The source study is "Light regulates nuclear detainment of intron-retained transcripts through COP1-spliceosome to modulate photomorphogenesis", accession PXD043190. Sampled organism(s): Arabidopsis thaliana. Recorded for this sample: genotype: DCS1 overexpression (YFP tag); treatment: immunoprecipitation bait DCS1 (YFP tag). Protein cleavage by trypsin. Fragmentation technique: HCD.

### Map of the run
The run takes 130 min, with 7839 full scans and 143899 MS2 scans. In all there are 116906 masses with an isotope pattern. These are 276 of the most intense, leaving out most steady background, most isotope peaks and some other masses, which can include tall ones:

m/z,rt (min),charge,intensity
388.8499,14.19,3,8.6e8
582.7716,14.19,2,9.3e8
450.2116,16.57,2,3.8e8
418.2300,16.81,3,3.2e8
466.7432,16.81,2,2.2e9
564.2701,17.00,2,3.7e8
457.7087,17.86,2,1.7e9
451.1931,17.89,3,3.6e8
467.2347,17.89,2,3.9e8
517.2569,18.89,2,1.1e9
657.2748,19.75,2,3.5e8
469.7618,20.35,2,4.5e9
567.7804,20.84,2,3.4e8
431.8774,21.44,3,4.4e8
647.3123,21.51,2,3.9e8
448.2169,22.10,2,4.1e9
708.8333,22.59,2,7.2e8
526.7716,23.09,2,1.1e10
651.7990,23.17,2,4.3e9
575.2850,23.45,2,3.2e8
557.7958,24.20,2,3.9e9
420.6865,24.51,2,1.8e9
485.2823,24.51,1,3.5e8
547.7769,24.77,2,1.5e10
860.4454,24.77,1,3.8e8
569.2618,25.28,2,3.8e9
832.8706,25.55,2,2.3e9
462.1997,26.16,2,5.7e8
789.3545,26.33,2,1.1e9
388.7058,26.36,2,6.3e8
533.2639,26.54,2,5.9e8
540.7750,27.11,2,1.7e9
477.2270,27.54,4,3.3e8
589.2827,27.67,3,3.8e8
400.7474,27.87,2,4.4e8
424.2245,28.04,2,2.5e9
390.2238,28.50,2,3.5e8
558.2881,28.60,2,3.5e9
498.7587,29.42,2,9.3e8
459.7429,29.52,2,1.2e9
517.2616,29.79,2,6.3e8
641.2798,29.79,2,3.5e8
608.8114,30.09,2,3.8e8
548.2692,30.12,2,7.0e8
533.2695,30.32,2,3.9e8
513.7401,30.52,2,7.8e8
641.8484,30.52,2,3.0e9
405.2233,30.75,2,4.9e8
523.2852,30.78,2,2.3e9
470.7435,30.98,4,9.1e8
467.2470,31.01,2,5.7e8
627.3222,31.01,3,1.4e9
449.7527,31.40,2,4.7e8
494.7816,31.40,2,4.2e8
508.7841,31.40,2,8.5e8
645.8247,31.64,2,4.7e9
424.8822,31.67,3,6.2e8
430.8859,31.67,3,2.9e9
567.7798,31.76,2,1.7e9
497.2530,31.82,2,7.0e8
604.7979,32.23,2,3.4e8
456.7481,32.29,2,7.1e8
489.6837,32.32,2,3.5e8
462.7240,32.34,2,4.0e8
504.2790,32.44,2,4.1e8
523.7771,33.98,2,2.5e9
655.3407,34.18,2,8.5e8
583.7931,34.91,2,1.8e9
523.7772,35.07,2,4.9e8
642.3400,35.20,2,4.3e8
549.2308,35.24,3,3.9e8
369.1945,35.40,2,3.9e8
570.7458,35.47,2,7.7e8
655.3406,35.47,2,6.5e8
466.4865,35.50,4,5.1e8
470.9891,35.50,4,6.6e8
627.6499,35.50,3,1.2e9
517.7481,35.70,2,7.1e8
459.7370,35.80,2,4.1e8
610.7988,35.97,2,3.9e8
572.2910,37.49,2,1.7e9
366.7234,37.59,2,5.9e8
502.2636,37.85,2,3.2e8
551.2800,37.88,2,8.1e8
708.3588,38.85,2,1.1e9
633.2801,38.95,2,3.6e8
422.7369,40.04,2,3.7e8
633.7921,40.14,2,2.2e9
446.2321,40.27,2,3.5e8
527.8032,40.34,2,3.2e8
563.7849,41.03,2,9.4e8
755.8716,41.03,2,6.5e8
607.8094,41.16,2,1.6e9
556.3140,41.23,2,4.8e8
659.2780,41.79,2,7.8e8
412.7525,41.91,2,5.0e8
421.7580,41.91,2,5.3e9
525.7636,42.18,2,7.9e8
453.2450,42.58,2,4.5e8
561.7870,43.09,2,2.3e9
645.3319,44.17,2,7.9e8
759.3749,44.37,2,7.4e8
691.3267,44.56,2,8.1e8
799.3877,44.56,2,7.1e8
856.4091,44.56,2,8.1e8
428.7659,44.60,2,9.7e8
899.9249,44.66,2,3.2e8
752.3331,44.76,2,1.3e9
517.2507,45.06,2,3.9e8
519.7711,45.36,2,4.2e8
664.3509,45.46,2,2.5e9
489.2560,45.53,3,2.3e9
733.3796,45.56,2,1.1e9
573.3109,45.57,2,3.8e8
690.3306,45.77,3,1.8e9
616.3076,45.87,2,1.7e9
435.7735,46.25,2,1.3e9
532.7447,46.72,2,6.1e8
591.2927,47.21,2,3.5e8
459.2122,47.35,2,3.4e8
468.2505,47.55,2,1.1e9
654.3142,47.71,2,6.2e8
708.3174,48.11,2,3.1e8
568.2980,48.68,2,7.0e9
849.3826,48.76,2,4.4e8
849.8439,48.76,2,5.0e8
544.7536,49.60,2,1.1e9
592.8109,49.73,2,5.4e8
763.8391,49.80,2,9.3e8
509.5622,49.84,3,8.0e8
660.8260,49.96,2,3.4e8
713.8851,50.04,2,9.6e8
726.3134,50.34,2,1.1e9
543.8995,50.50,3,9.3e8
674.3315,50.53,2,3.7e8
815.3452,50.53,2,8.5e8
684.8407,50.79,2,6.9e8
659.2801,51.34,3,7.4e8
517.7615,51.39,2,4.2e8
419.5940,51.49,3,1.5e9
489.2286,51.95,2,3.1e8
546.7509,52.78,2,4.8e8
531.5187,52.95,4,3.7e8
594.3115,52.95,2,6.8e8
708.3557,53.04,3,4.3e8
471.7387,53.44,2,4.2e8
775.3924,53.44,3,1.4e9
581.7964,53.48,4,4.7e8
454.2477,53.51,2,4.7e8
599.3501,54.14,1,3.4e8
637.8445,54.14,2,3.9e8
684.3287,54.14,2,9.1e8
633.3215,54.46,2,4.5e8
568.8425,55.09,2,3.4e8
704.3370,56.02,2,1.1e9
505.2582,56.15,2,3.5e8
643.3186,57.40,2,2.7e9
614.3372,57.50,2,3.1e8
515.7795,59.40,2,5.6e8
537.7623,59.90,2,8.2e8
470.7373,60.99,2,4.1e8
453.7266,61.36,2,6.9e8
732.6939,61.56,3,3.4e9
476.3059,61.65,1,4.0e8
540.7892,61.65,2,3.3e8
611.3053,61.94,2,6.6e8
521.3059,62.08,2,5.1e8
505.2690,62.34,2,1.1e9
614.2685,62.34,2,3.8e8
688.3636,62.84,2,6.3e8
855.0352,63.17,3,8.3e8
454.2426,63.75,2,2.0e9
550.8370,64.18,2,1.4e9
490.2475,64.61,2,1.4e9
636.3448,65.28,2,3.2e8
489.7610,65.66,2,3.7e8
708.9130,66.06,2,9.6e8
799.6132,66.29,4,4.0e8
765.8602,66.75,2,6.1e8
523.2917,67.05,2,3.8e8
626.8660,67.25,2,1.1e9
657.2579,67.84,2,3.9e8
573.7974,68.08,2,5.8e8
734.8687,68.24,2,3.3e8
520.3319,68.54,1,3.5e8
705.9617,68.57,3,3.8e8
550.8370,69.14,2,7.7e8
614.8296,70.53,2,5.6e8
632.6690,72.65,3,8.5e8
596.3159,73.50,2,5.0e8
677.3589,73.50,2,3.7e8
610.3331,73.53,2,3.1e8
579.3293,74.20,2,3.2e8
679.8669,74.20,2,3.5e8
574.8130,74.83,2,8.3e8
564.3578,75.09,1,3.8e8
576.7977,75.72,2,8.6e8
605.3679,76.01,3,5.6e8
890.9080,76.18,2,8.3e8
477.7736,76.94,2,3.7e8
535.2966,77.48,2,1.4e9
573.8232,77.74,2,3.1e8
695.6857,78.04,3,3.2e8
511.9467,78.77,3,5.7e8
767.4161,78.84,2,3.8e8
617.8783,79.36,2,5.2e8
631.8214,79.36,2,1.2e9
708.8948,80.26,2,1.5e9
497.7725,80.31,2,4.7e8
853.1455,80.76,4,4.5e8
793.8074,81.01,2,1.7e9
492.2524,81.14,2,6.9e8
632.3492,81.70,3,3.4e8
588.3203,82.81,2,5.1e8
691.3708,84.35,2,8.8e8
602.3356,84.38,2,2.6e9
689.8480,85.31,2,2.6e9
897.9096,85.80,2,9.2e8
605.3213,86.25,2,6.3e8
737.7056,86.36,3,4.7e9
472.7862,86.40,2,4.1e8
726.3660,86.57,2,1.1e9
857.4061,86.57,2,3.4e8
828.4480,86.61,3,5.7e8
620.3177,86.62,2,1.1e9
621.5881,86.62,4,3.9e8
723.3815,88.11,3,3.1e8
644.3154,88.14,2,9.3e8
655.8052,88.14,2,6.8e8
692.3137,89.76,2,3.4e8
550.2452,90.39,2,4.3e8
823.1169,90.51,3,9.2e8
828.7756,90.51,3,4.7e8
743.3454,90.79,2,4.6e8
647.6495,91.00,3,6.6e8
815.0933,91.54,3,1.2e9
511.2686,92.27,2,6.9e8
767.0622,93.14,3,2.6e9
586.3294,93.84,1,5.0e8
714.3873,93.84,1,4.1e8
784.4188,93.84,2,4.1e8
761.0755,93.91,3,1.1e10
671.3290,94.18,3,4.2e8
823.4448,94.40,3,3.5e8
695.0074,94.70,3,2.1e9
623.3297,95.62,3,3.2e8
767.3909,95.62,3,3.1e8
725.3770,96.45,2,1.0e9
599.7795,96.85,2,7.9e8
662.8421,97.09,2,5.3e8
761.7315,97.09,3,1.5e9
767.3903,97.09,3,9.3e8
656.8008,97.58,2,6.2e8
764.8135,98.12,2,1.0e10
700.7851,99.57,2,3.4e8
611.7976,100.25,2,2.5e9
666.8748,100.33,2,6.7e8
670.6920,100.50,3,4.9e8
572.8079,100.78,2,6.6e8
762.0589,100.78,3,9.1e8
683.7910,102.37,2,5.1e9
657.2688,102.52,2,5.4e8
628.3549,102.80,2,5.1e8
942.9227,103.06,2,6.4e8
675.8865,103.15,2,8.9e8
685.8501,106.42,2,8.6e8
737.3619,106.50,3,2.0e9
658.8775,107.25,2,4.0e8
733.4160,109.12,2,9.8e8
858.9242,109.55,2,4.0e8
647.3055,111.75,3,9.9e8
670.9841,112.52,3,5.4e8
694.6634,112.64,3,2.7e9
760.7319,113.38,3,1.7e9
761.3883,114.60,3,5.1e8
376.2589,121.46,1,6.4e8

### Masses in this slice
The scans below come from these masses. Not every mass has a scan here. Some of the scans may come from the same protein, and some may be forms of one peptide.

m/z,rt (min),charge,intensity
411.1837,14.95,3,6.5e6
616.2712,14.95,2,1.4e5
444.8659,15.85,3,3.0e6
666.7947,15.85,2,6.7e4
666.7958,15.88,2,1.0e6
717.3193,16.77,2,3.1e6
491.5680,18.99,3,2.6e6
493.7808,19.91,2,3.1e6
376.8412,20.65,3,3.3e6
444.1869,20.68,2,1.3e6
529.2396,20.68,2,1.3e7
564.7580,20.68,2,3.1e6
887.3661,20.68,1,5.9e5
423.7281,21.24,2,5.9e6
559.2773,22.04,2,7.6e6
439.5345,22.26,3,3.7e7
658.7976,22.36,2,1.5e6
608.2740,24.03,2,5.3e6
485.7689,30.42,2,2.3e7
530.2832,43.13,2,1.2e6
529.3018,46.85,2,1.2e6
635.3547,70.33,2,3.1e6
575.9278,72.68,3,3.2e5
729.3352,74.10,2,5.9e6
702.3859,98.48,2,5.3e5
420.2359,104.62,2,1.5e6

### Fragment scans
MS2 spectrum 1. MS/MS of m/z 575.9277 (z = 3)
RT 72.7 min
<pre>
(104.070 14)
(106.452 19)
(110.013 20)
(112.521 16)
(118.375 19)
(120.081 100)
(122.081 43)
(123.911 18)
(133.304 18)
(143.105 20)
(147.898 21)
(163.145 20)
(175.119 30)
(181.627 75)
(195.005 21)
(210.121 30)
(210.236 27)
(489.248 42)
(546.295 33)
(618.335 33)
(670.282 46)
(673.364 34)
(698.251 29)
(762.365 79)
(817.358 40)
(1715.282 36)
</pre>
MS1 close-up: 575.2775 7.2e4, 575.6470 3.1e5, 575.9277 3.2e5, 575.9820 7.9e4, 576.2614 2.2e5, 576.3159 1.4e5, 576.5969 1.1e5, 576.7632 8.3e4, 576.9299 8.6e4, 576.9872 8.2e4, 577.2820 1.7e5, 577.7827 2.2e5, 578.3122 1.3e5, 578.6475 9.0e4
Assigned peaks: immonium F at 120.081 | y1 at 175.119 | y4 at 546.295 | b6 at 670.282 | y6 at 762.365 | b7 at 817.358
Suggested sequence: ERGPDDFFSEEEIR - fairly confident, 90%

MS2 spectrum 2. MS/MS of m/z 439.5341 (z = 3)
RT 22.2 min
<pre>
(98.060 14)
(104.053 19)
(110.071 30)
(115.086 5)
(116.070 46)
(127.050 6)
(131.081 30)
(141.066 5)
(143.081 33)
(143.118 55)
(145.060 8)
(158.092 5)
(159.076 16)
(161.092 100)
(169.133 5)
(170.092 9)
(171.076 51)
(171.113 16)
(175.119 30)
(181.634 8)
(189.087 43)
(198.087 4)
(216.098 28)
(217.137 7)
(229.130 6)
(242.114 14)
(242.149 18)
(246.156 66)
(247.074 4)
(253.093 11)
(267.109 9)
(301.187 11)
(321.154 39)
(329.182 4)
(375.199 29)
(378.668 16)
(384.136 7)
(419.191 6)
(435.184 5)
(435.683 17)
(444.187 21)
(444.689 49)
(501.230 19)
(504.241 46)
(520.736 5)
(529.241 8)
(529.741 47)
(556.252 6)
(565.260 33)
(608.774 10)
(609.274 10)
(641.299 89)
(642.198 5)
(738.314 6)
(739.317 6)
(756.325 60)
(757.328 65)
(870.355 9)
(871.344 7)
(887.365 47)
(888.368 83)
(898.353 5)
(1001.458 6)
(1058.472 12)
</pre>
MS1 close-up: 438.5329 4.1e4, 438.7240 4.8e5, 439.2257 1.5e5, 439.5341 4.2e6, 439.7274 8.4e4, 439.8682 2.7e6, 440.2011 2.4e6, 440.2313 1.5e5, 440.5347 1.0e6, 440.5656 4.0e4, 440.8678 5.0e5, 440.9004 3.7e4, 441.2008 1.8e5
Assigned peaks: immonium M at 104.053 | immonium H at 110.071 | int SA-CO at 131.081 | int SA-H2O at 141.066 | int GI-CO at 143.118 | y1-NH3 at 158.092 | int SA at 159.076 | a2 at 161.092 | b2-H2O at 171.076 | int GI at 171.113 | y1 at 175.119 | b2 at 189.087 | int SAG-H2O at 198.087 | int SAG at 216.098 | y2-NH3 at 229.130 | b3-H2O at 242.114 | int AGI at 242.149 | y2 at 246.156 | int MD at 247.074 | int DH at 253.093 | int HE at 267.109 | y5++ at 321.154 | int SAGI at 329.182 | y3 at 375.199 | y6++ at 378.668 | int MDH at 384.136 | y7-H2O++ at 435.184 | y7++ at 444.187 | y4 at 504.241 | y9++ at 529.241 | y5 at 641.299 | y6-H2O at 738.314 | y6 at 756.325 | y7 at 887.365
Suggested sequence: TSAGIMDHEEAR - confident, 99%

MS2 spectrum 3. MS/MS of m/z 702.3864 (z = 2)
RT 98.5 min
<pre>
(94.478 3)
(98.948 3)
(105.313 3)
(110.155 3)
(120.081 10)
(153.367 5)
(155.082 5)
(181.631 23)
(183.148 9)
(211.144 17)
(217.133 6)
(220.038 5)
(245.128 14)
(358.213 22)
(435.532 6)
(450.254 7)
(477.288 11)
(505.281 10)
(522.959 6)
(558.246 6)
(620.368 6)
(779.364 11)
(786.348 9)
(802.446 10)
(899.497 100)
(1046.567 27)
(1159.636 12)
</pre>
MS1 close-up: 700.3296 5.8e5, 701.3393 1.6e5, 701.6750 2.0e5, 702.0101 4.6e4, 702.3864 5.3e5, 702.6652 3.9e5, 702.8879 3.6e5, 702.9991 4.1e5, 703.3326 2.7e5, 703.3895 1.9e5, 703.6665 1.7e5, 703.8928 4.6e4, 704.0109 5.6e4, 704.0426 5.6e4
Assigned peaks: immonium F at 120.081 | int PG at 155.082 | int PI-CO at 183.148 | int PI at 211.144 | a2 at 217.133 | b2 at 245.128 | b3 at 358.213 | y8++ at 450.254 | a4 at 477.288 | b4 at 505.281 | y7 at 802.446 | y8 at 899.497 | y9 at 1046.567 | y10 at 1159.636
Suggested sequence: FPIFPGETVQLR - fairly confident, 90%

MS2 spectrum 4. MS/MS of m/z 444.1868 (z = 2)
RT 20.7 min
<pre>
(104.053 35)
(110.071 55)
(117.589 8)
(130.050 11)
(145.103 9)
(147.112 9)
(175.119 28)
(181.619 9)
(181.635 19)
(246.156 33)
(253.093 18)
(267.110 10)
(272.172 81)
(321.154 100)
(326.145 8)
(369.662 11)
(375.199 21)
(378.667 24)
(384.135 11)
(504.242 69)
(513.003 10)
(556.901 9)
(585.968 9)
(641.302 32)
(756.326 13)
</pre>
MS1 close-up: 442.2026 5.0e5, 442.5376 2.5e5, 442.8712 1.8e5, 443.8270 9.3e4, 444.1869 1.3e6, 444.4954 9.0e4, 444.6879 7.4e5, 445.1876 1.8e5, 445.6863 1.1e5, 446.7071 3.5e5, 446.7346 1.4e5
Compared with scan 2, the neutral mass is about 429.22 Da lighter. The peaks in common include scan 2's y1, y2, y3, y4, y5, y5++, y6 and y6++.
Assigned peaks: immonium M at 104.053 | immonium H at 110.071 | y1 at 175.119 | y2 at 246.156 | int DH at 253.093 | int HE at 267.110 | y5++ at 321.154 | y6-H2O++ at 369.662 | y3 at 375.199 | y6++ at 378.667 | b3 at 384.135 | y4 at 504.242 | y5 at 641.302 | y6 at 756.326
Suggested sequence: MDHEEAR - confident, 99%

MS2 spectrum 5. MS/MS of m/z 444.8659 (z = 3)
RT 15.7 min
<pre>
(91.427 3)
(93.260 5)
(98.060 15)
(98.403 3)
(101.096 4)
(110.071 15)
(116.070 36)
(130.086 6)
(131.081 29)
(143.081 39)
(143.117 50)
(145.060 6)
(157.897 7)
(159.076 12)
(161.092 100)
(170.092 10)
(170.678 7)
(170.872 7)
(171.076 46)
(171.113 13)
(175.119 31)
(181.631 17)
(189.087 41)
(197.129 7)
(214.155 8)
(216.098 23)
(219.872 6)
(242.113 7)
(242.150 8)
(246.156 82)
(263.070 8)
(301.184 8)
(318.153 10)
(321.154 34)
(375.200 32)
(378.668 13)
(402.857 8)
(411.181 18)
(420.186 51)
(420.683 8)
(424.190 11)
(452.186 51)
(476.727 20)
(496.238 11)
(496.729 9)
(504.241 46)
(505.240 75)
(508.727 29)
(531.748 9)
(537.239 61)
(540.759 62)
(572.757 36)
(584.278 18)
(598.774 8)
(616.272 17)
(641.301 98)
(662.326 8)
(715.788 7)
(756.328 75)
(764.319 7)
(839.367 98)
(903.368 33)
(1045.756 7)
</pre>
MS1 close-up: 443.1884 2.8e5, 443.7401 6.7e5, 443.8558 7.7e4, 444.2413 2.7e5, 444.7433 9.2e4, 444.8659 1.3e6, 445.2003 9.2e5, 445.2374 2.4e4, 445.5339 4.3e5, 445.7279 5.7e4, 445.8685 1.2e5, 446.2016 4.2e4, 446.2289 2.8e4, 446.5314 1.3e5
Against scan 2, this peptide measures about 16.00 Da heavier. The peaks in common include that scan's y1, y2, y3, y4, y5, y5++, y6 and y6++. Shifted by that mass, divided by the ion's charge: scan 2's y7 to 903.368, y7++ to 452.186, y9++ to 537.239.
Assigned peaks: immonium H at 110.071 | int SA-CO at 131.081 | int GI-CO at 143.117 | int SA at 159.076 | a2 at 161.092 | b2-H2O at 171.076 | int GI at 171.113 | y1 at 175.119 | b2 at 189.087 | int SAG at 216.098 | b3-H2O at 242.113 | int AGI at 242.150 | y2 at 246.156 | int M(ox)D at 263.070 | y5++ at 321.154 | y3 at 375.200 | y6++ at 378.668 | y11+++ at 411.181 | y7-CH4SO++ at 420.186 | y7++ at 452.186 | y8-CH4SO++ at 476.727 | y4 at 504.241 | y9-CH4SO++ at 505.240 | y8++ at 508.727 | y9++ at 537.239 | y10-CH4SO++ at 540.759 | y10++ at 572.757 | y11++ at 616.272 | y5 at 641.301 | y6 at 756.328 | y7-CH4SO at 839.367 | y7 at 903.368
Suggested sequence: TSAGIM(ox)DHEEAR - confident, 99%

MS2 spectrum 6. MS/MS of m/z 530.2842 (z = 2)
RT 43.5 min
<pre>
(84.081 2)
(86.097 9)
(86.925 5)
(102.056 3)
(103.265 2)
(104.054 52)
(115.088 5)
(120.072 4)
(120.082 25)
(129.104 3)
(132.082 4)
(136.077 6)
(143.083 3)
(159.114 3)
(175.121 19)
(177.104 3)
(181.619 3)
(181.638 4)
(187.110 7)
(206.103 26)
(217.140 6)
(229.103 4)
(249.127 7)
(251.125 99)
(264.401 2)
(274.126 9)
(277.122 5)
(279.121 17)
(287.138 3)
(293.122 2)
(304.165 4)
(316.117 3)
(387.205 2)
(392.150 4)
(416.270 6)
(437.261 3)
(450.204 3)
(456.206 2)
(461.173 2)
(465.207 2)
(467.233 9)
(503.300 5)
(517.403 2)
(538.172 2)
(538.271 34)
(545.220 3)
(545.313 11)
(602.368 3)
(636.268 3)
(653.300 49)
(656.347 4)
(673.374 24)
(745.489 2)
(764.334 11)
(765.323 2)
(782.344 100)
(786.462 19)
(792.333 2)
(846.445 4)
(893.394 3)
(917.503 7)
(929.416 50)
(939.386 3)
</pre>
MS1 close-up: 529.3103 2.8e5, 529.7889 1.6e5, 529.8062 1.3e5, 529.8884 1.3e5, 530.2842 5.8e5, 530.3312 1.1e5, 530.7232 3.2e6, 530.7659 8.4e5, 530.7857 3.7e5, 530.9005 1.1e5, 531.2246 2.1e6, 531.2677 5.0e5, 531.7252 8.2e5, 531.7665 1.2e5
Assigned peaks: immonium L/I at 86.097 | immonium E at 102.056 | immonium M at 104.054 | a2 at 115.088 | b2 at 143.083 | y1 at 175.121 | b3 at 274.126 | y4 at 416.270 | y5 at 545.313 | y6-NH3 at 656.347 | y6 at 673.374 | y7 at 786.462 | y8 at 917.503
Suggested sequence: AAMLQEGIAR - confident, 99%

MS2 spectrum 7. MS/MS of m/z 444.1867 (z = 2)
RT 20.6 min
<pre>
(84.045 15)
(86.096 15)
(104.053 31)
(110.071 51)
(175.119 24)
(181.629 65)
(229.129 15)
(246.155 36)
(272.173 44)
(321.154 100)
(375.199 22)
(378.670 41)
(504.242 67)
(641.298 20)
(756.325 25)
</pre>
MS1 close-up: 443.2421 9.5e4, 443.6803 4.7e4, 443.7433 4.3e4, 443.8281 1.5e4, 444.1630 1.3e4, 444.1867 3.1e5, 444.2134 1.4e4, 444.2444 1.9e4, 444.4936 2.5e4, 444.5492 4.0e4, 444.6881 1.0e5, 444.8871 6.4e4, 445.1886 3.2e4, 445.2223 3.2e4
The same precursor as scan 4 and at about the same time. Recurring here: that scan's y1, y2, y3, y4, y5, y5++, y6 and y6++.
Assigned peaks: immonium E-H2O at 84.045 | immonium M at 104.053 | immonium H at 110.071 | y1 at 175.119 | y2-NH3 at 229.129 | y2 at 246.155 | y5++ at 321.154 | y3 at 375.199 | y6++ at 378.670 | y4 at 504.242 | y5 at 641.298 | y6 at 756.325
Suggested sequence: MDHEEAR - confident, 99%

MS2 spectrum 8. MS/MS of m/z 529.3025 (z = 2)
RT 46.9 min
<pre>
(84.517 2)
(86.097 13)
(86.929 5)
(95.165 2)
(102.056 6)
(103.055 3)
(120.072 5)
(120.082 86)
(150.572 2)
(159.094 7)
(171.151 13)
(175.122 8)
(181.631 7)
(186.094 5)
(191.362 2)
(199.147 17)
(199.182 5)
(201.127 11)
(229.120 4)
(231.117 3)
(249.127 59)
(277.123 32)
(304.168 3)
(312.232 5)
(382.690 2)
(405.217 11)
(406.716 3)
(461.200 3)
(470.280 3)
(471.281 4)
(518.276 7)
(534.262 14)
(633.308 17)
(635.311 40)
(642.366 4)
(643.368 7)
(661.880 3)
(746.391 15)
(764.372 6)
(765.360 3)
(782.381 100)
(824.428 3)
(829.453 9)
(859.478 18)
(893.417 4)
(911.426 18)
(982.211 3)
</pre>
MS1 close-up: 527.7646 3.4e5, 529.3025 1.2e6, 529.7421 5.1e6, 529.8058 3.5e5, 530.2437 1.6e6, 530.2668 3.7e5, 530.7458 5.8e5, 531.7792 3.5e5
Assigned peaks: immonium L/I at 86.097 | a2 at 171.151 | y1 at 175.122 | b2 at 199.147 | b3 at 312.232 | y5 at 518.276 | y6 at 633.308 | y7 at 746.391 | y8 at 859.478
Suggested sequence: VVLIDANTGR - confident, 99%

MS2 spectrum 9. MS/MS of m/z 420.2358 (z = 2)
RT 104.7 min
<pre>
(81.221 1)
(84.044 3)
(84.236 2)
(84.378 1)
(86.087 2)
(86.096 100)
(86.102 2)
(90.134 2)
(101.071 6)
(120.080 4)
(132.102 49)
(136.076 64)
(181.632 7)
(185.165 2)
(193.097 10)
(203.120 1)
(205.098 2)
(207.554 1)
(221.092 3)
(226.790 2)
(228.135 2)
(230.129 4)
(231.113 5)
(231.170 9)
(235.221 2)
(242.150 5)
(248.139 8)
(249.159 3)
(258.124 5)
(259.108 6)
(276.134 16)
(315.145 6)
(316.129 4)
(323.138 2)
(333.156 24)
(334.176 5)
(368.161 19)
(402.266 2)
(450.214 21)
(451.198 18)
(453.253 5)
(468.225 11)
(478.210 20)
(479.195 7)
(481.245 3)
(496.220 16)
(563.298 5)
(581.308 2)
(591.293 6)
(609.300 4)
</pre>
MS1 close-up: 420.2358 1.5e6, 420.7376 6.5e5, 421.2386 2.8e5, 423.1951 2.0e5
Assigned peaks: immonium Q-NH3 at 84.044 | immonium L/I at 86.096 | a1 at 101.071 | immonium F at 120.080 | y1 at 132.102 | immonium Y at 136.076 | int GY-CO at 193.097 | int FG at 205.098 | int GY at 221.092 | y2 at 231.170 | a2 at 248.139 | b2-H2O at 258.124 | b2-NH3 at 259.108 | b2 at 276.134 | b3-H2O at 315.145 | b3-NH3 at 316.129 | b3 at 333.156 | int GYI at 334.176 | int FGY at 368.161 | a4 at 468.225 | b4-H2O at 478.210 | b4-NH3 at 479.195 | int FGYI at 481.245 | b4 at 496.220 | a5 at 581.308 | b5-H2O at 591.293 | b5 at 609.300
Suggested sequence: QFGYIVL - confident, 98%

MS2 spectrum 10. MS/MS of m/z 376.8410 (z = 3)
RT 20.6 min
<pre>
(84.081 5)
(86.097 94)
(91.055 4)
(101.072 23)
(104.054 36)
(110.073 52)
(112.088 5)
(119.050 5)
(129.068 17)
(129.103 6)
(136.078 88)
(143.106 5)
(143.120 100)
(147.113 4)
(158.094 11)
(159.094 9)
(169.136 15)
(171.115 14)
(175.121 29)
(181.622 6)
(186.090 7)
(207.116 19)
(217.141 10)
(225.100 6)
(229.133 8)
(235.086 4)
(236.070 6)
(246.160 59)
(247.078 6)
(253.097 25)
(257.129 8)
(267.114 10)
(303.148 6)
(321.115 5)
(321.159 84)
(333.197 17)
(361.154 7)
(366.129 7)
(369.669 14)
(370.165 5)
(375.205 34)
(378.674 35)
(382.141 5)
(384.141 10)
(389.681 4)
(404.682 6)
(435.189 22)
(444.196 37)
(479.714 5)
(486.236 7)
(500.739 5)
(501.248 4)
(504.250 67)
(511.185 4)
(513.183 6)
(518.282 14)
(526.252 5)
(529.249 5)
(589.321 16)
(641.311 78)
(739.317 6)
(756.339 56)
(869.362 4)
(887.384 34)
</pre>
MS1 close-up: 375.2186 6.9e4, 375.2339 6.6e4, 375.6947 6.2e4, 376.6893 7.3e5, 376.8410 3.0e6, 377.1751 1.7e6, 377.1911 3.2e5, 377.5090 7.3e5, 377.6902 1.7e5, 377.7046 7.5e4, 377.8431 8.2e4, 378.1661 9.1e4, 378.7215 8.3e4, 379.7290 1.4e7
Against scan 2, this peptide measures about 188.08 Da lighter. Shared peaks include scan 2's y4, y5, y5++, y6, y6++, y7, y7++ and y9++.
Assigned peaks: immonium L/I at 86.097 | a2 at 101.072 | immonium M at 104.054 | immonium H at 110.073 | immonium R-NH3 at 112.088 | b2 at 129.068 | int GI-CO at 143.120 | y1-NH3 at 158.094 | int GI at 171.115 | y1 at 175.121 | int DH-CO at 225.100 | y2-NH3 at 229.133 | y2 at 246.160 | int MD at 247.078 | int DH at 253.097 | int HE at 267.114 | y5++ at 321.159 | y6-H2O++ at 369.669 | y3 at 375.205 | y6++ at 378.674 | int DHE at 382.141 | int MDH at 384.141 | y7-H2O++ at 435.189 | y7++ at 444.196 | y4-H2O at 486.236 | y8++ at 500.739 | y4 at 504.250 | int DHEE at 511.185 | int MDHE at 513.183 | y9++ at 529.249 | y5 at 641.311 | y6-NH3 at 739.317 | y6 at 756.339 | y7 at 887.384
Suggested sequence: AGIMDHEEAR - confident, 99%

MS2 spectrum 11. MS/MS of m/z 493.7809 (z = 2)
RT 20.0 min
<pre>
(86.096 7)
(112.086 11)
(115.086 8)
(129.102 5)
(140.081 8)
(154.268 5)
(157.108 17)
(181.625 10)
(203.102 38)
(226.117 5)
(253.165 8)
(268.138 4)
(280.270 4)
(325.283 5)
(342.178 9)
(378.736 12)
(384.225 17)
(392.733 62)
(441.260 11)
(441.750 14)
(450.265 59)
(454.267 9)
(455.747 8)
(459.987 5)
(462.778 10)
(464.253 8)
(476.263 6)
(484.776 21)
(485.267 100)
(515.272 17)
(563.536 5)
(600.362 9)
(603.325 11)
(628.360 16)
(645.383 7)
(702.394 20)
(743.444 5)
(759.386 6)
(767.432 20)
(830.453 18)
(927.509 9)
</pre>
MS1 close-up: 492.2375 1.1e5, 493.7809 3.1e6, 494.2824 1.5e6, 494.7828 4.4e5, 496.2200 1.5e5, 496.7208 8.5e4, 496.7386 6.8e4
Assigned peaks: immonium L/I at 86.096 | immonium R-NH3 at 112.086 | y2 at 203.102 | b2-NH3 at 268.138 | y3-NH3 at 342.178 | b6++ at 392.733 | b7++ at 441.260 | p-H2O++ at 484.776 | p-NH3++ at 485.267 | b4 at 515.272 | a5 at 600.362 | y5 at 603.325 | b5 at 628.360 | y6 at 702.394 | b6-NH3 at 767.432 | y7 at 830.453
Suggested sequence: RQVMIRPS - confident, 99%

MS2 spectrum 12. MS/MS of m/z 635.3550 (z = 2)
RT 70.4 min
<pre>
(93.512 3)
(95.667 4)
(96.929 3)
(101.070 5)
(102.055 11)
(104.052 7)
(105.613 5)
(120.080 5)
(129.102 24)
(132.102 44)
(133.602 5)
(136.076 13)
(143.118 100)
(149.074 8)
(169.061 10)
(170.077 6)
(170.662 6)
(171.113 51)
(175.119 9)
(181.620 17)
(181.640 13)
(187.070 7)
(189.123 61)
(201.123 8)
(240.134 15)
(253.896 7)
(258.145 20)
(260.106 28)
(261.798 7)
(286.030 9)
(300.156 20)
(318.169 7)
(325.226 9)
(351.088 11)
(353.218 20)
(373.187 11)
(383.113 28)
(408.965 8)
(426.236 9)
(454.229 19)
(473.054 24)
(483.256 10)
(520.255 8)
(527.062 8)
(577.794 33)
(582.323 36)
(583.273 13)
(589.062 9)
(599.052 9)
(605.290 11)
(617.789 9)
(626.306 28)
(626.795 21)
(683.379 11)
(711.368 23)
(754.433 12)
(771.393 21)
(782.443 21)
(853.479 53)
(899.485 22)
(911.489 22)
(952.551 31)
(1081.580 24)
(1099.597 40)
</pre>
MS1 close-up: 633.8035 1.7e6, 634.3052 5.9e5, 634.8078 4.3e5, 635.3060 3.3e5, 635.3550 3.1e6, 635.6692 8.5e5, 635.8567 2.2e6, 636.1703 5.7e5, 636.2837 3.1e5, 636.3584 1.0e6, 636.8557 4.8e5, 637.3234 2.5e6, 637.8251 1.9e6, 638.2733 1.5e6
Assigned peaks: -
Suggested sequence: unidentified

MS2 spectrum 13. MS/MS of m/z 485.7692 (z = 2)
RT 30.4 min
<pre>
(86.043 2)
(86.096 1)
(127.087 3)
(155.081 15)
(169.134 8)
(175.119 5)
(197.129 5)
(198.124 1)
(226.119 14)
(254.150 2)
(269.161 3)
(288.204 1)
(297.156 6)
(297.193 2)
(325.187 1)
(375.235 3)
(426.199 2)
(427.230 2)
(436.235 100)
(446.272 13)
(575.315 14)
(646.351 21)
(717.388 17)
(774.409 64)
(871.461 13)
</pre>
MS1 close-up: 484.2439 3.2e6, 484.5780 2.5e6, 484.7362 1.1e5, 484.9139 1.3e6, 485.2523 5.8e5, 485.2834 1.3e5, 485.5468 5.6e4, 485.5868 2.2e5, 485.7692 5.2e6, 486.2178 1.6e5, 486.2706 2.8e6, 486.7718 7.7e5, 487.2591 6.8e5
Assigned peaks: immonium L/I at 86.096 | int PG-CO at 127.087 | int PG at 155.081 | a2 at 169.134 | y1 at 175.119 | b2 at 197.129 | int PGA at 226.119 | b3 at 254.150 | y2 at 288.204 | int PGAA at 297.156 | a4 at 297.193 | b4 at 325.187 | y3 at 375.235 | int PGAAE at 426.199 | y9-H2O++ at 427.230 | y9++ at 436.235 | y4 at 446.272 | y5 at 575.315 | y6 at 646.351 | y7 at 717.388 | y8 at 774.409 | y9 at 871.461
Suggested sequence: VPGAAEASIR - confident, 99%

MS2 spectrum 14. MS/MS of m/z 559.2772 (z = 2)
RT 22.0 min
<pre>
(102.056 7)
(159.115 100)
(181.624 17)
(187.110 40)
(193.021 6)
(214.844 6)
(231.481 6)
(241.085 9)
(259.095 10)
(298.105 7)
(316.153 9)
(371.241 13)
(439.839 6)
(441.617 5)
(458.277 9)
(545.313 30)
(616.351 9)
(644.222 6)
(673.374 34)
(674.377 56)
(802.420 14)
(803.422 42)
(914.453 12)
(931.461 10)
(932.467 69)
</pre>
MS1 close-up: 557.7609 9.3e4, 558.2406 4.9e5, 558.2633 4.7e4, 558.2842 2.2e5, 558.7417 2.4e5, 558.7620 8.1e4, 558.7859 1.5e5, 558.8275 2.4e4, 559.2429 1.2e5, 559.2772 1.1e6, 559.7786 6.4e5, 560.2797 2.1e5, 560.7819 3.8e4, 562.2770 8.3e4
Assigned peaks: immonium E at 102.056 | a2 at 159.115 | b2 at 187.110 | int EE-H2O at 241.085 | int EE at 259.095 | b3 at 316.153 | y3 at 371.241 | y4 at 458.277 | y5 at 545.313 | y6 at 616.351 | y7 at 673.374 | y8 at 802.420 | y9 at 931.461
Suggested sequence: SVEEGASSPVR - confident, 99%

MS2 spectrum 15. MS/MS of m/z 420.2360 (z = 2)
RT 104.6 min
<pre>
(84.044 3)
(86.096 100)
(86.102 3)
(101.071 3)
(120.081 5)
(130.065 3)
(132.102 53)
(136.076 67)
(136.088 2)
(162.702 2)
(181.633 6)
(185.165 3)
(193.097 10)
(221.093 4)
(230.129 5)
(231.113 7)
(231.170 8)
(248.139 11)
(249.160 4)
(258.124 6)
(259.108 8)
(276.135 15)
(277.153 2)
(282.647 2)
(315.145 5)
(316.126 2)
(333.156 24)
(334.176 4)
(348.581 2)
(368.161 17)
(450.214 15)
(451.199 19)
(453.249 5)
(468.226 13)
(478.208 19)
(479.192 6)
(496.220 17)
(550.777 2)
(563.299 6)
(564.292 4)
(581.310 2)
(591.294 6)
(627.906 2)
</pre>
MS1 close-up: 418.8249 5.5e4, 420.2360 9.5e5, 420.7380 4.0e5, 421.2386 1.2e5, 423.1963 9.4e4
The same precursor as scan 9 and at about the same time. The peaks in common include that scan's b2, b3, b4, y1 and y2.
Assigned peaks: immonium Q-NH3 at 84.044 | immonium L/I at 86.096 | a1 at 101.071 | immonium F at 120.081 | y1 at 132.102 | immonium Y at 136.076 | int GY-CO at 193.097 | int GY at 221.093 | y2 at 231.170 | a2 at 248.139 | int YI-CO at 249.160 | b2-H2O at 258.124 | b2-NH3 at 259.108 | b2 at 276.135 | int YI at 277.153 | b3-H2O at 315.145 | b3-NH3 at 316.126 | b3 at 333.156 | int GYI at 334.176 | int FGY at 368.161 | a4 at 468.226 | b4-H2O at 478.208 | b4-NH3 at 479.192 | b4 at 496.220 | b5-H2O at 591.294
Suggested sequence: QFGYIVL - confident, 98%

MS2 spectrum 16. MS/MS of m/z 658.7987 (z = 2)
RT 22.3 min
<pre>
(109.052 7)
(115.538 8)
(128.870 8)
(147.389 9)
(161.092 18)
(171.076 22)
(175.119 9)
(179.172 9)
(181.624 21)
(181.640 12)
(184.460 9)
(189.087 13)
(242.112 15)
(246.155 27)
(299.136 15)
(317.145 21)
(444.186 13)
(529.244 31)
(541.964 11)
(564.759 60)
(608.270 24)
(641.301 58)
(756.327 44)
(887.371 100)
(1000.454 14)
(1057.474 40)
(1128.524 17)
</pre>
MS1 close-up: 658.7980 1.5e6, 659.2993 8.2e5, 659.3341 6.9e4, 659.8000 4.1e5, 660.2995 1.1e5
The same neutral mass as scan 2, in a different charge state and at about the same time. Recurring here: that scan's b2, y1, y2, y5, y6, y7, y7++ and y9++.
Assigned peaks: a2 at 161.092 | b2-H2O at 171.076 | y1 at 175.119 | b2 at 189.087 | b3-H2O at 242.112 | y2 at 246.155 | b4-H2O at 299.136 | b4 at 317.145 | y7++ at 444.186 | y9++ at 529.244 | y10++ at 564.759 | y11++ at 608.270 | y5 at 641.301 | y6 at 756.327 | y7 at 887.371 | y8 at 1000.454 | y9 at 1057.474 | y10 at 1128.524
Suggested sequence: TSAGIMDHEEAR - confident, 99%

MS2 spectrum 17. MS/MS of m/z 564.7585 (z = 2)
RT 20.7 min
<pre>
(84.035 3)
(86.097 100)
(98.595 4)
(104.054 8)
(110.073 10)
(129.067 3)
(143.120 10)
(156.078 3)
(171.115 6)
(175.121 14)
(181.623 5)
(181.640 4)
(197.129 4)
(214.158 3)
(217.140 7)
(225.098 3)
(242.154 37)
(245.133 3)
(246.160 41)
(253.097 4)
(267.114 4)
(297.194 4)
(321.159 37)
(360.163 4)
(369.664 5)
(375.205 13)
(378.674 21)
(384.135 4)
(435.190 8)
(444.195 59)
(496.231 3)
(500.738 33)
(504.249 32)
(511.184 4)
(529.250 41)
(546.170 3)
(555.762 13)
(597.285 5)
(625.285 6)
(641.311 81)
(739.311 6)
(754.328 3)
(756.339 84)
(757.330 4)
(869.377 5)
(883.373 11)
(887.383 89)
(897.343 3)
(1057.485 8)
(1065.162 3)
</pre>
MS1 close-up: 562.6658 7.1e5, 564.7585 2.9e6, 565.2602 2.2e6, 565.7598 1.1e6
The same neutral mass as scan 10, at another charge and at about the same time. Shared peaks include that scan's y5, y5++, y6, y6++, y7, y7++, y8++ and y9++.
Assigned peaks: immonium L/I at 86.097 | immonium M at 104.054 | immonium H at 110.073 | b2 at 129.067 | int GI-CO at 143.120 | int GI at 171.115 | y1 at 175.121 | a3 at 214.158 | int IM-CO at 217.140 | b3 at 242.154 | int IM at 245.133 | y2 at 246.160 | int DH at 253.097 | int HE at 267.114 | y5++ at 321.159 | int IMD at 360.163 | y6-H2O++ at 369.664 | y3 at 375.205 | y6++ at 378.674 | y7-H2O++ at 435.190 | y7++ at 444.195 | y8++ at 500.738 | y4 at 504.249 | int DHEE at 511.184 | y9++ at 529.250 | p-H2O++ at 555.762 | b6 at 625.285 | y5 at 641.311 | y6-NH3 at 739.311 | b7 at 754.328 | y6 at 756.339 | y7-H2O at 869.377 | b8 at 883.373 | y7 at 887.383 | y9 at 1057.485
Suggested sequence: AGIMDHEEAR - confident, 99%

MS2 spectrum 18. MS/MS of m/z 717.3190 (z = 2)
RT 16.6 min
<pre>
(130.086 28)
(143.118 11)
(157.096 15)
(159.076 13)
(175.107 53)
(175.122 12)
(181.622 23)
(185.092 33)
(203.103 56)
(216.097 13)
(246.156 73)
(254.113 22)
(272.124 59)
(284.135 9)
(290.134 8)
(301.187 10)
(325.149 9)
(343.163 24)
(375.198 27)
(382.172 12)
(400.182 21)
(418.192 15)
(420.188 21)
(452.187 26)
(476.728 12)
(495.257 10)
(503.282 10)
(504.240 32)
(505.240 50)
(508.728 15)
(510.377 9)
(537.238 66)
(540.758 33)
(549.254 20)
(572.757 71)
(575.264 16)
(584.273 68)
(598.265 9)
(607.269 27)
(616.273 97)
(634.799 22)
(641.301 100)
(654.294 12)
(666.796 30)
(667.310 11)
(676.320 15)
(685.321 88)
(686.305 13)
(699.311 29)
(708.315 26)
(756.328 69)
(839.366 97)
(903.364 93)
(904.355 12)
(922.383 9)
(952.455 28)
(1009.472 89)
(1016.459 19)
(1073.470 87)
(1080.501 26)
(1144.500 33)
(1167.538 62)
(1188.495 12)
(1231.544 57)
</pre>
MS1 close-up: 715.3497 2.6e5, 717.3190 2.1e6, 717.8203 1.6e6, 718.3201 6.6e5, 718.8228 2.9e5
Against scan 5, the neutral mass is about 101.05 Da heavier. Recurring here: scan 5's y5, y6, y7, y7++, y8++, y9++, y10++ and y11++. Moved by the same mass: that scan's b2 to 290.134 (b3 here).
Assigned peaks: int SA at 159.076 | a2 at 175.107 | y1 at 175.122 | b2-H2O at 185.092 | b2 at 203.103 | int SAG at 216.097 | y2 at 246.156 | b3-H2O at 272.124 | b3 at 290.134 | b4-H2O at 343.163 | y3 at 375.198 | b5-H2O at 400.182 | b5 at 418.192 | y7-CH4SO++ at 420.188 | y7++ at 452.187 | y8-CH4SO++ at 476.728 | y4 at 504.240 | y9-CH4SO++ at 505.240 | y8++ at 508.728 | y9++ at 537.238 | y10-CH4SO++ at 540.758 | y10++ at 572.757 | y11-CH4SO++ at 584.273 | y11-H2O++ at 607.269 | y11++ at 616.273 | y12-CH4SO++ at 634.799 | y5 at 641.301 | y12++ at 666.796 | p-CH4SO++ at 685.321 | p-H2O++ at 708.315 | y6 at 756.328 | y7-CH4SO at 839.366 | y7 at 903.364 | y8-CH4SO at 952.455 | y9-CH4SO at 1009.472 | y8 at 1016.459 | y9 at 1073.470 | y10-CH4SO at 1080.501 | y10 at 1144.500 | y11-CH4SO at 1167.538 | b11 at 1188.495 | y11 at 1231.544
Suggested sequence: TTSAGIM(ox)DHEEAR - confident, 99%

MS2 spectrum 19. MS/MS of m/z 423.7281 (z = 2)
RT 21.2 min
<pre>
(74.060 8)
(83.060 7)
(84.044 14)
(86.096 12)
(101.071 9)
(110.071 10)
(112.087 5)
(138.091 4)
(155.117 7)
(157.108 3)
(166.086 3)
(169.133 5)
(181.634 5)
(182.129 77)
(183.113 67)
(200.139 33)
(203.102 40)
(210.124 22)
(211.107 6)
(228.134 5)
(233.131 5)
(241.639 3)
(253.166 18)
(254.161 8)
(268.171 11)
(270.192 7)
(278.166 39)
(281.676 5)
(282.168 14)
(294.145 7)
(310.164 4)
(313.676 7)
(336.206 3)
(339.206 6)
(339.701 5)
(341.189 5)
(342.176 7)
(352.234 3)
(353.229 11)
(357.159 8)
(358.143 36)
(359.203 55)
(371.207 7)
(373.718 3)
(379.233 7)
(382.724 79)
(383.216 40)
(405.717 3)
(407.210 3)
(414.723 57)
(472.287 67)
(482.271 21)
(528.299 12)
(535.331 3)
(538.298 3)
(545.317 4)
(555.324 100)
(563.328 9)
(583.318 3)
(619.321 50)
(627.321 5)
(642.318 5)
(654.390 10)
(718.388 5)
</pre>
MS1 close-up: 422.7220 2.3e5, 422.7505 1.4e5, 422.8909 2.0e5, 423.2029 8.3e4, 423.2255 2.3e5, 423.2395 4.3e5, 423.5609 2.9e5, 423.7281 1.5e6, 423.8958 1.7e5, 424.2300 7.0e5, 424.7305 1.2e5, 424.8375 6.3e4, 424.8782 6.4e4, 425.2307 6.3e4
Assigned peaks: immonium Q-NH3 at 84.044 | immonium L/I at 86.096 | a1 at 101.071 | immonium R-NH3 at 112.087 | a2 at 200.139 | y2 at 203.102 | b2-H2O at 210.124 | b2-NH3 at 211.107 | b2 at 228.134 | y5-CH4SO++ at 278.166 | y5++ at 310.164 | b5-H2O++ at 313.676 | y3-H2O at 341.189 | y3-NH3 at 342.176 | b3-H2O at 357.159 | b3-NH3 at 358.143 | y3 at 359.203 | b6++ at 371.207 | p-H2O++ at 414.723 | y4 at 472.287 | y5-CH4SO at 555.324 | y5 at 619.321 | b5-NH3 at 627.321 | y6-CH4SO at 654.390 | y6 at 718.388
Suggested sequence: QVM(ox)IRPS - confident, 99%

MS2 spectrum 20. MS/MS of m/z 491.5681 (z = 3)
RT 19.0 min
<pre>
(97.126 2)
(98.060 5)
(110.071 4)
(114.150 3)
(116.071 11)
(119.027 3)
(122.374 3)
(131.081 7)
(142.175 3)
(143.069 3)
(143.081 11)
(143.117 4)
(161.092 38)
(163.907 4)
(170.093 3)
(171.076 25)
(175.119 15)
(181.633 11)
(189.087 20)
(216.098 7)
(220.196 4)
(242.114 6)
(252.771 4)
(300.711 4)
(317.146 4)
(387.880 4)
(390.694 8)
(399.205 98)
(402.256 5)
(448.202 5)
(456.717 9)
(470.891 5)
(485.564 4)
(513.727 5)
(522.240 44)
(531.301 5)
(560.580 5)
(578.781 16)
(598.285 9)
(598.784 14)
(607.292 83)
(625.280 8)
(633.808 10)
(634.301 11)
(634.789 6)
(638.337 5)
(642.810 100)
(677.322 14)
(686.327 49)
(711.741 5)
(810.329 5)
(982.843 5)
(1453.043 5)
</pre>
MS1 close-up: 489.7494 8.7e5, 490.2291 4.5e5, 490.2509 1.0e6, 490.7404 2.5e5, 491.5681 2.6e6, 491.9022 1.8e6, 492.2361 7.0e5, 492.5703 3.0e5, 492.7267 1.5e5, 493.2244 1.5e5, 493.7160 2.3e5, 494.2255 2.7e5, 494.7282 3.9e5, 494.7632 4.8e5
Compared with scan 16, this peptide measures about 156.10 Da heavier. Shared peaks include that scan's b2, b4 and y1. Moved by the same mass, divided by the ion's charge: scan 16's y2 to 402.256 (y3 here), y7++ to 522.240 (y8++ here), y9++ to 607.292 (y10++ here), y10++ to 642.810 (y11++ here), y11++ to 686.327 (y12++ here).
Assigned peaks: immonium H at 110.071 | a2 at 161.092 | b2-H2O at 171.076 | y1 at 175.119 | b2 at 189.087 | int SAG at 216.098 | b3-H2O at 242.114 | b4 at 317.146 | y6-NH3++ at 390.694 | y6++ at 399.205 | y3 at 402.256 | y7-NH3++ at 448.202 | y7++ at 456.717 | p-H2O+++ at 485.564 | y8-NH3++ at 513.727 | y8++ at 522.240 | y4 at 531.301 | y9++ at 578.781 | y10-H2O++ at 598.285 | y10-NH3++ at 598.784 | y10++ at 607.292 | y11-H2O++ at 633.808 | y11-NH3++ at 634.301 | y11++ at 642.810 | y12-H2O++ at 677.322 | y12++ at 686.327
Suggested sequence: TSAGIMDHEEARR - confident, 99%

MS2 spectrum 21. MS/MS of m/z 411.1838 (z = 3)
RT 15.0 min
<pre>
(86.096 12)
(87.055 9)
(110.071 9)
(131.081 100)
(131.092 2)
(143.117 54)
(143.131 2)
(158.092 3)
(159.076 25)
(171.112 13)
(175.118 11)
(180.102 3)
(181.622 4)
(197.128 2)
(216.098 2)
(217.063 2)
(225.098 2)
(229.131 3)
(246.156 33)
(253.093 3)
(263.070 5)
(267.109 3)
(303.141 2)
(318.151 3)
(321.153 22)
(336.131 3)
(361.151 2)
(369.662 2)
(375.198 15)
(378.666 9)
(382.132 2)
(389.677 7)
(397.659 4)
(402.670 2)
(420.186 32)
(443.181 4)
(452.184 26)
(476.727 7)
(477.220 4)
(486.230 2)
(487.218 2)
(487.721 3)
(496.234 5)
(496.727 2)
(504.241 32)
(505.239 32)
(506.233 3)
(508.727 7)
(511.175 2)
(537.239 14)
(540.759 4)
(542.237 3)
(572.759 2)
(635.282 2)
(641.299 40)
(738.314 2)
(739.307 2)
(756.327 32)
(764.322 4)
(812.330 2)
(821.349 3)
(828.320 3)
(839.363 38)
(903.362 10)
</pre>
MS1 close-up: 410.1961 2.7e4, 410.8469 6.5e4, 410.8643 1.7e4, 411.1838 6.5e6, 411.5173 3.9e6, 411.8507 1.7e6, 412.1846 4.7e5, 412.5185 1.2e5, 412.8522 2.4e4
Against scan 5, this peptide measures about 101.05 Da lighter. The peaks in common include that scan's y5++, y6, y6++, y7, y7++, y8++, y9++ and y10++.
Assigned peaks: immonium L/I at 86.096 | immonium H at 110.071 | a2 at 131.081 | int GI-CO at 143.117 | y1-NH3 at 158.092 | b2 at 159.076 | int GI at 171.112 | y1 at 175.118 | b3 at 216.098 | int DH-CO at 225.098 | y2-NH3 at 229.131 | y2 at 246.156 | int DH at 253.093 | int M(ox)D at 263.070 | int HE at 267.109 | int GIM(ox) at 318.151 | y5++ at 321.153 | y6-H2O++ at 369.662 | y3 at 375.198 | y6++ at 378.666 | int DHE at 382.132 | y7-CH4SO++ at 420.186 | y7-H2O++ at 443.181 | y7++ at 452.184 | y8-CH4SO++ at 476.727 | y4-H2O at 486.230 | y4-NH3 at 487.218 | y4 at 504.241 | y9-CH4SO++ at 505.239 | y8++ at 508.727 | int DHEE at 511.175 | y9++ at 537.239 | y10-CH4SO++ at 540.759 | y10++ at 572.759 | y5 at 641.299 | y6-H2O at 738.314 | y6-NH3 at 739.307 | y6 at 756.327 | y7-CH4SO at 839.363 | y7 at 903.362
Suggested sequence: SAGIM(ox)DHEEAR - confident, 99%

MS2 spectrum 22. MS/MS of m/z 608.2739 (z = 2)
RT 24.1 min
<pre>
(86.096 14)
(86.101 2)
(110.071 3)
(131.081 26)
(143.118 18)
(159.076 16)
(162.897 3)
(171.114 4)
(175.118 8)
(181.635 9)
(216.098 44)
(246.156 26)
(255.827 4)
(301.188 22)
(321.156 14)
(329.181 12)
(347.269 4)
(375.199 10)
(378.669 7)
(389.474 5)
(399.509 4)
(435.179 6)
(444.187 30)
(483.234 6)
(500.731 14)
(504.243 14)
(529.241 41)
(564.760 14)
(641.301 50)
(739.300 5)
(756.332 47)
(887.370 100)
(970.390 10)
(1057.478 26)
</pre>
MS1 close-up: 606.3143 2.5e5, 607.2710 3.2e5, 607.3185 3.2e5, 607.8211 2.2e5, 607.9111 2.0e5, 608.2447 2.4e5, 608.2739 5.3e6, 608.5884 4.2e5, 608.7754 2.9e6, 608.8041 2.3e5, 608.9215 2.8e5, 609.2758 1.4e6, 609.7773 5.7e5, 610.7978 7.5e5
Against scan 21, the neutral mass is about 16.00 Da lighter. Shared peaks include that scan's y1, y2, y3, y4, y5, y5++, y6 and y6++. Moved by the same mass, divided by the ion's charge: that scan's y7 to 887.370, y7++ to 444.187, y8++ to 500.731, y9++ to 529.241, y10++ to 564.760.
Assigned peaks: immonium L/I at 86.096 | immonium H at 110.071 | a2 at 131.081 | int GI-CO at 143.118 | b2 at 159.076 | int GI at 171.114 | y1 at 175.118 | b3 at 216.098 | y2 at 246.156 | a4 at 301.188 | y5++ at 321.156 | b4 at 329.181 | y3 at 375.199 | y6++ at 378.669 | y7-H2O++ at 435.179 | y7++ at 444.187 | y8++ at 500.731 | y4 at 504.243 | y9++ at 529.241 | y10++ at 564.760 | y5 at 641.301 | y6-NH3 at 739.300 | y6 at 756.332 | y7 at 887.370 | b9 at 970.390 | y9 at 1057.478
Suggested sequence: SAGIMDHEEAR - confident, 99%

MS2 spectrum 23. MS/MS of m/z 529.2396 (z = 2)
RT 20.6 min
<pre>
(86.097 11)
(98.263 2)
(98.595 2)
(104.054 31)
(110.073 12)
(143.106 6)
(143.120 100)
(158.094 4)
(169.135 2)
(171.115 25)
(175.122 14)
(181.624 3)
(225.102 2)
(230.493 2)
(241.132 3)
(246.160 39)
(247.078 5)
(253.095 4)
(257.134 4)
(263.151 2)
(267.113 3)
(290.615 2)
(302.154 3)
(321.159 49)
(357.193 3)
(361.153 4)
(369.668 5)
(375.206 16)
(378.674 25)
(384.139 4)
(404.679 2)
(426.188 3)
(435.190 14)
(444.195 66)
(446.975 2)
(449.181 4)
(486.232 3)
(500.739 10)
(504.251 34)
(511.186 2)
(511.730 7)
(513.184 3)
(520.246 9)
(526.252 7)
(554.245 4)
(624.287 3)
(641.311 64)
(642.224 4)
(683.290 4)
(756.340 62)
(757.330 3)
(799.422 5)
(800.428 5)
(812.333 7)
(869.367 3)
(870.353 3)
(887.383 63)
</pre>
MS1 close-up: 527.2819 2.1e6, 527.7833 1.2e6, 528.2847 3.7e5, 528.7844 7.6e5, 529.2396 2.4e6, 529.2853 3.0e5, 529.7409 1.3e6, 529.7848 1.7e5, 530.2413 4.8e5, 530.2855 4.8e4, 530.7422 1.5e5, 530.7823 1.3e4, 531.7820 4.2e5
Compared with scan 10, the neutral mass is about 71.04 Da lighter. The two peak together, so the shorter may have broken off the longer in the ion source. The peaks in common include scan 10's y4, y5, y5++, y6, y6++, y7, y7++ and y8++.
Assigned peaks: immonium L/I at 86.097 | immonium M at 104.054 | immonium H at 110.073 | a2 at 143.120 | y1-NH3 at 158.094 | b2 at 171.115 | y1 at 175.122 | y2 at 246.160 | int MD at 247.078 | int HE at 267.113 | y5++ at 321.159 | y3-H2O at 357.193 | y6-H2O++ at 369.668 | y3 at 375.206 | y6++ at 378.674 | int MDH at 384.139 | y7-H2O++ at 435.190 | y7++ at 444.195 | y8++ at 500.739 | y4 at 504.251 | int DHEE at 511.186 | int MDHE at 513.184 | p-H2O++ at 520.246 | a5 at 526.252 | b5 at 554.245 | y5-NH3 at 624.287 | y5 at 641.311 | b6 at 683.290 | y6 at 756.340 | b7 at 812.333 | y7-H2O at 869.367 | y7-NH3 at 870.353 | y7 at 887.383
Suggested sequence: GIMDHEEAR - confident, 99%

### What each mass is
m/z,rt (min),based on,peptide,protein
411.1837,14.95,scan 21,SAGIM(ox)DHEEAR,RPS15AA (or a close relative)
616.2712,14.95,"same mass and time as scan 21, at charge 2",SAGIM(ox)DHEEAR,RPS15AA (or a close relative)
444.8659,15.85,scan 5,TSAGIM(ox)DHEEAR,RPS15AA (or a close relative)
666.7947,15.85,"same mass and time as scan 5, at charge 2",TSAGIM(ox)DHEEAR,RPS15AA (or a close relative)
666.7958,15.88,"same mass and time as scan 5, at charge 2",TSAGIM(ox)DHEEAR,RPS15AA (or a close relative)
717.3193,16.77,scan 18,TTSAGIM(ox)DHEEAR,RPS15AA (or a close relative)
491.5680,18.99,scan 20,TSAGIMDHEEARR,RPS15AA (or a close relative)
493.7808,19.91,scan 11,RQVMIRPS,RPS15AA (or a close relative)
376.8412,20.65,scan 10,AGIMDHEEAR,RPS15AA (or a close relative)
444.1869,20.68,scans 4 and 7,MDHEEAR,RPS15AA (or a close relative)
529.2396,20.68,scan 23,GIMDHEEAR,RPS15AA (or a close relative)
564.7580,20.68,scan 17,AGIMDHEEAR,RPS15AA (or a close relative)
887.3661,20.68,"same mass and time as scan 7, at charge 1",MDHEEAR,RPS15AA (or a close relative)
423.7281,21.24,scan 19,QVM(ox)IRPS,RPS15AA (or a close relative)
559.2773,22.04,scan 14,SVEEGASSPVR,SDR1 (or a close relative)
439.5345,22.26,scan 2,TSAGIMDHEEAR,RPS15AA (or a close relative)
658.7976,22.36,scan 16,TSAGIMDHEEAR,RPS15AA (or a close relative)
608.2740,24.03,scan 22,SAGIMDHEEAR,RPS15AA (or a close relative)
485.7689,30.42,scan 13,VPGAAEASIR,TSN1 (or a close relative)
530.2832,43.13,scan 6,AAMLQEGIAR,TSN1 (or a close relative)
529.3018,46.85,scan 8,VVLIDANTGR,CBP60B (or a close relative)
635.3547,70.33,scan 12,no label,-
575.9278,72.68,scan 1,ERGPDDFFSEEEIR,CBP60B
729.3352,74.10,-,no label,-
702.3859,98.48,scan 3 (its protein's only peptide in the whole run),FPIFPGETVQLR,LAC3 (rests on one peptide)
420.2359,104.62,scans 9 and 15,QFGYIVL,RPS15AA (or a close relative)

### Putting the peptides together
- Scans 1 and 8: 2 peptides of Calmodulin-binding protein 60 B (CBP60B, Q9FKL6). These scans cover residues 122-131 and 535-548 of its 647 residues. 1 of the peptides could also come from a close relative.
- Scans 2, 4, 5, 7, 9, 10, 11, 15, 16, 17, 18, 19, 20, 21, 22 and 23: 10 peptides of Small ribosomal subunit protein uS8z/uS8w (RPS15AA, P42798). These scans cover residues 23-30 and 98-118 of its 130 residues. Each could also come from a close relative.
- Scans 6 and 13: 2 peptides of Ribonuclease TUDOR 1 (TSN1, Q8VZG7). These scans cover residues 152-161 and 925-934 of its 991 residues. Each could also come from a close relative.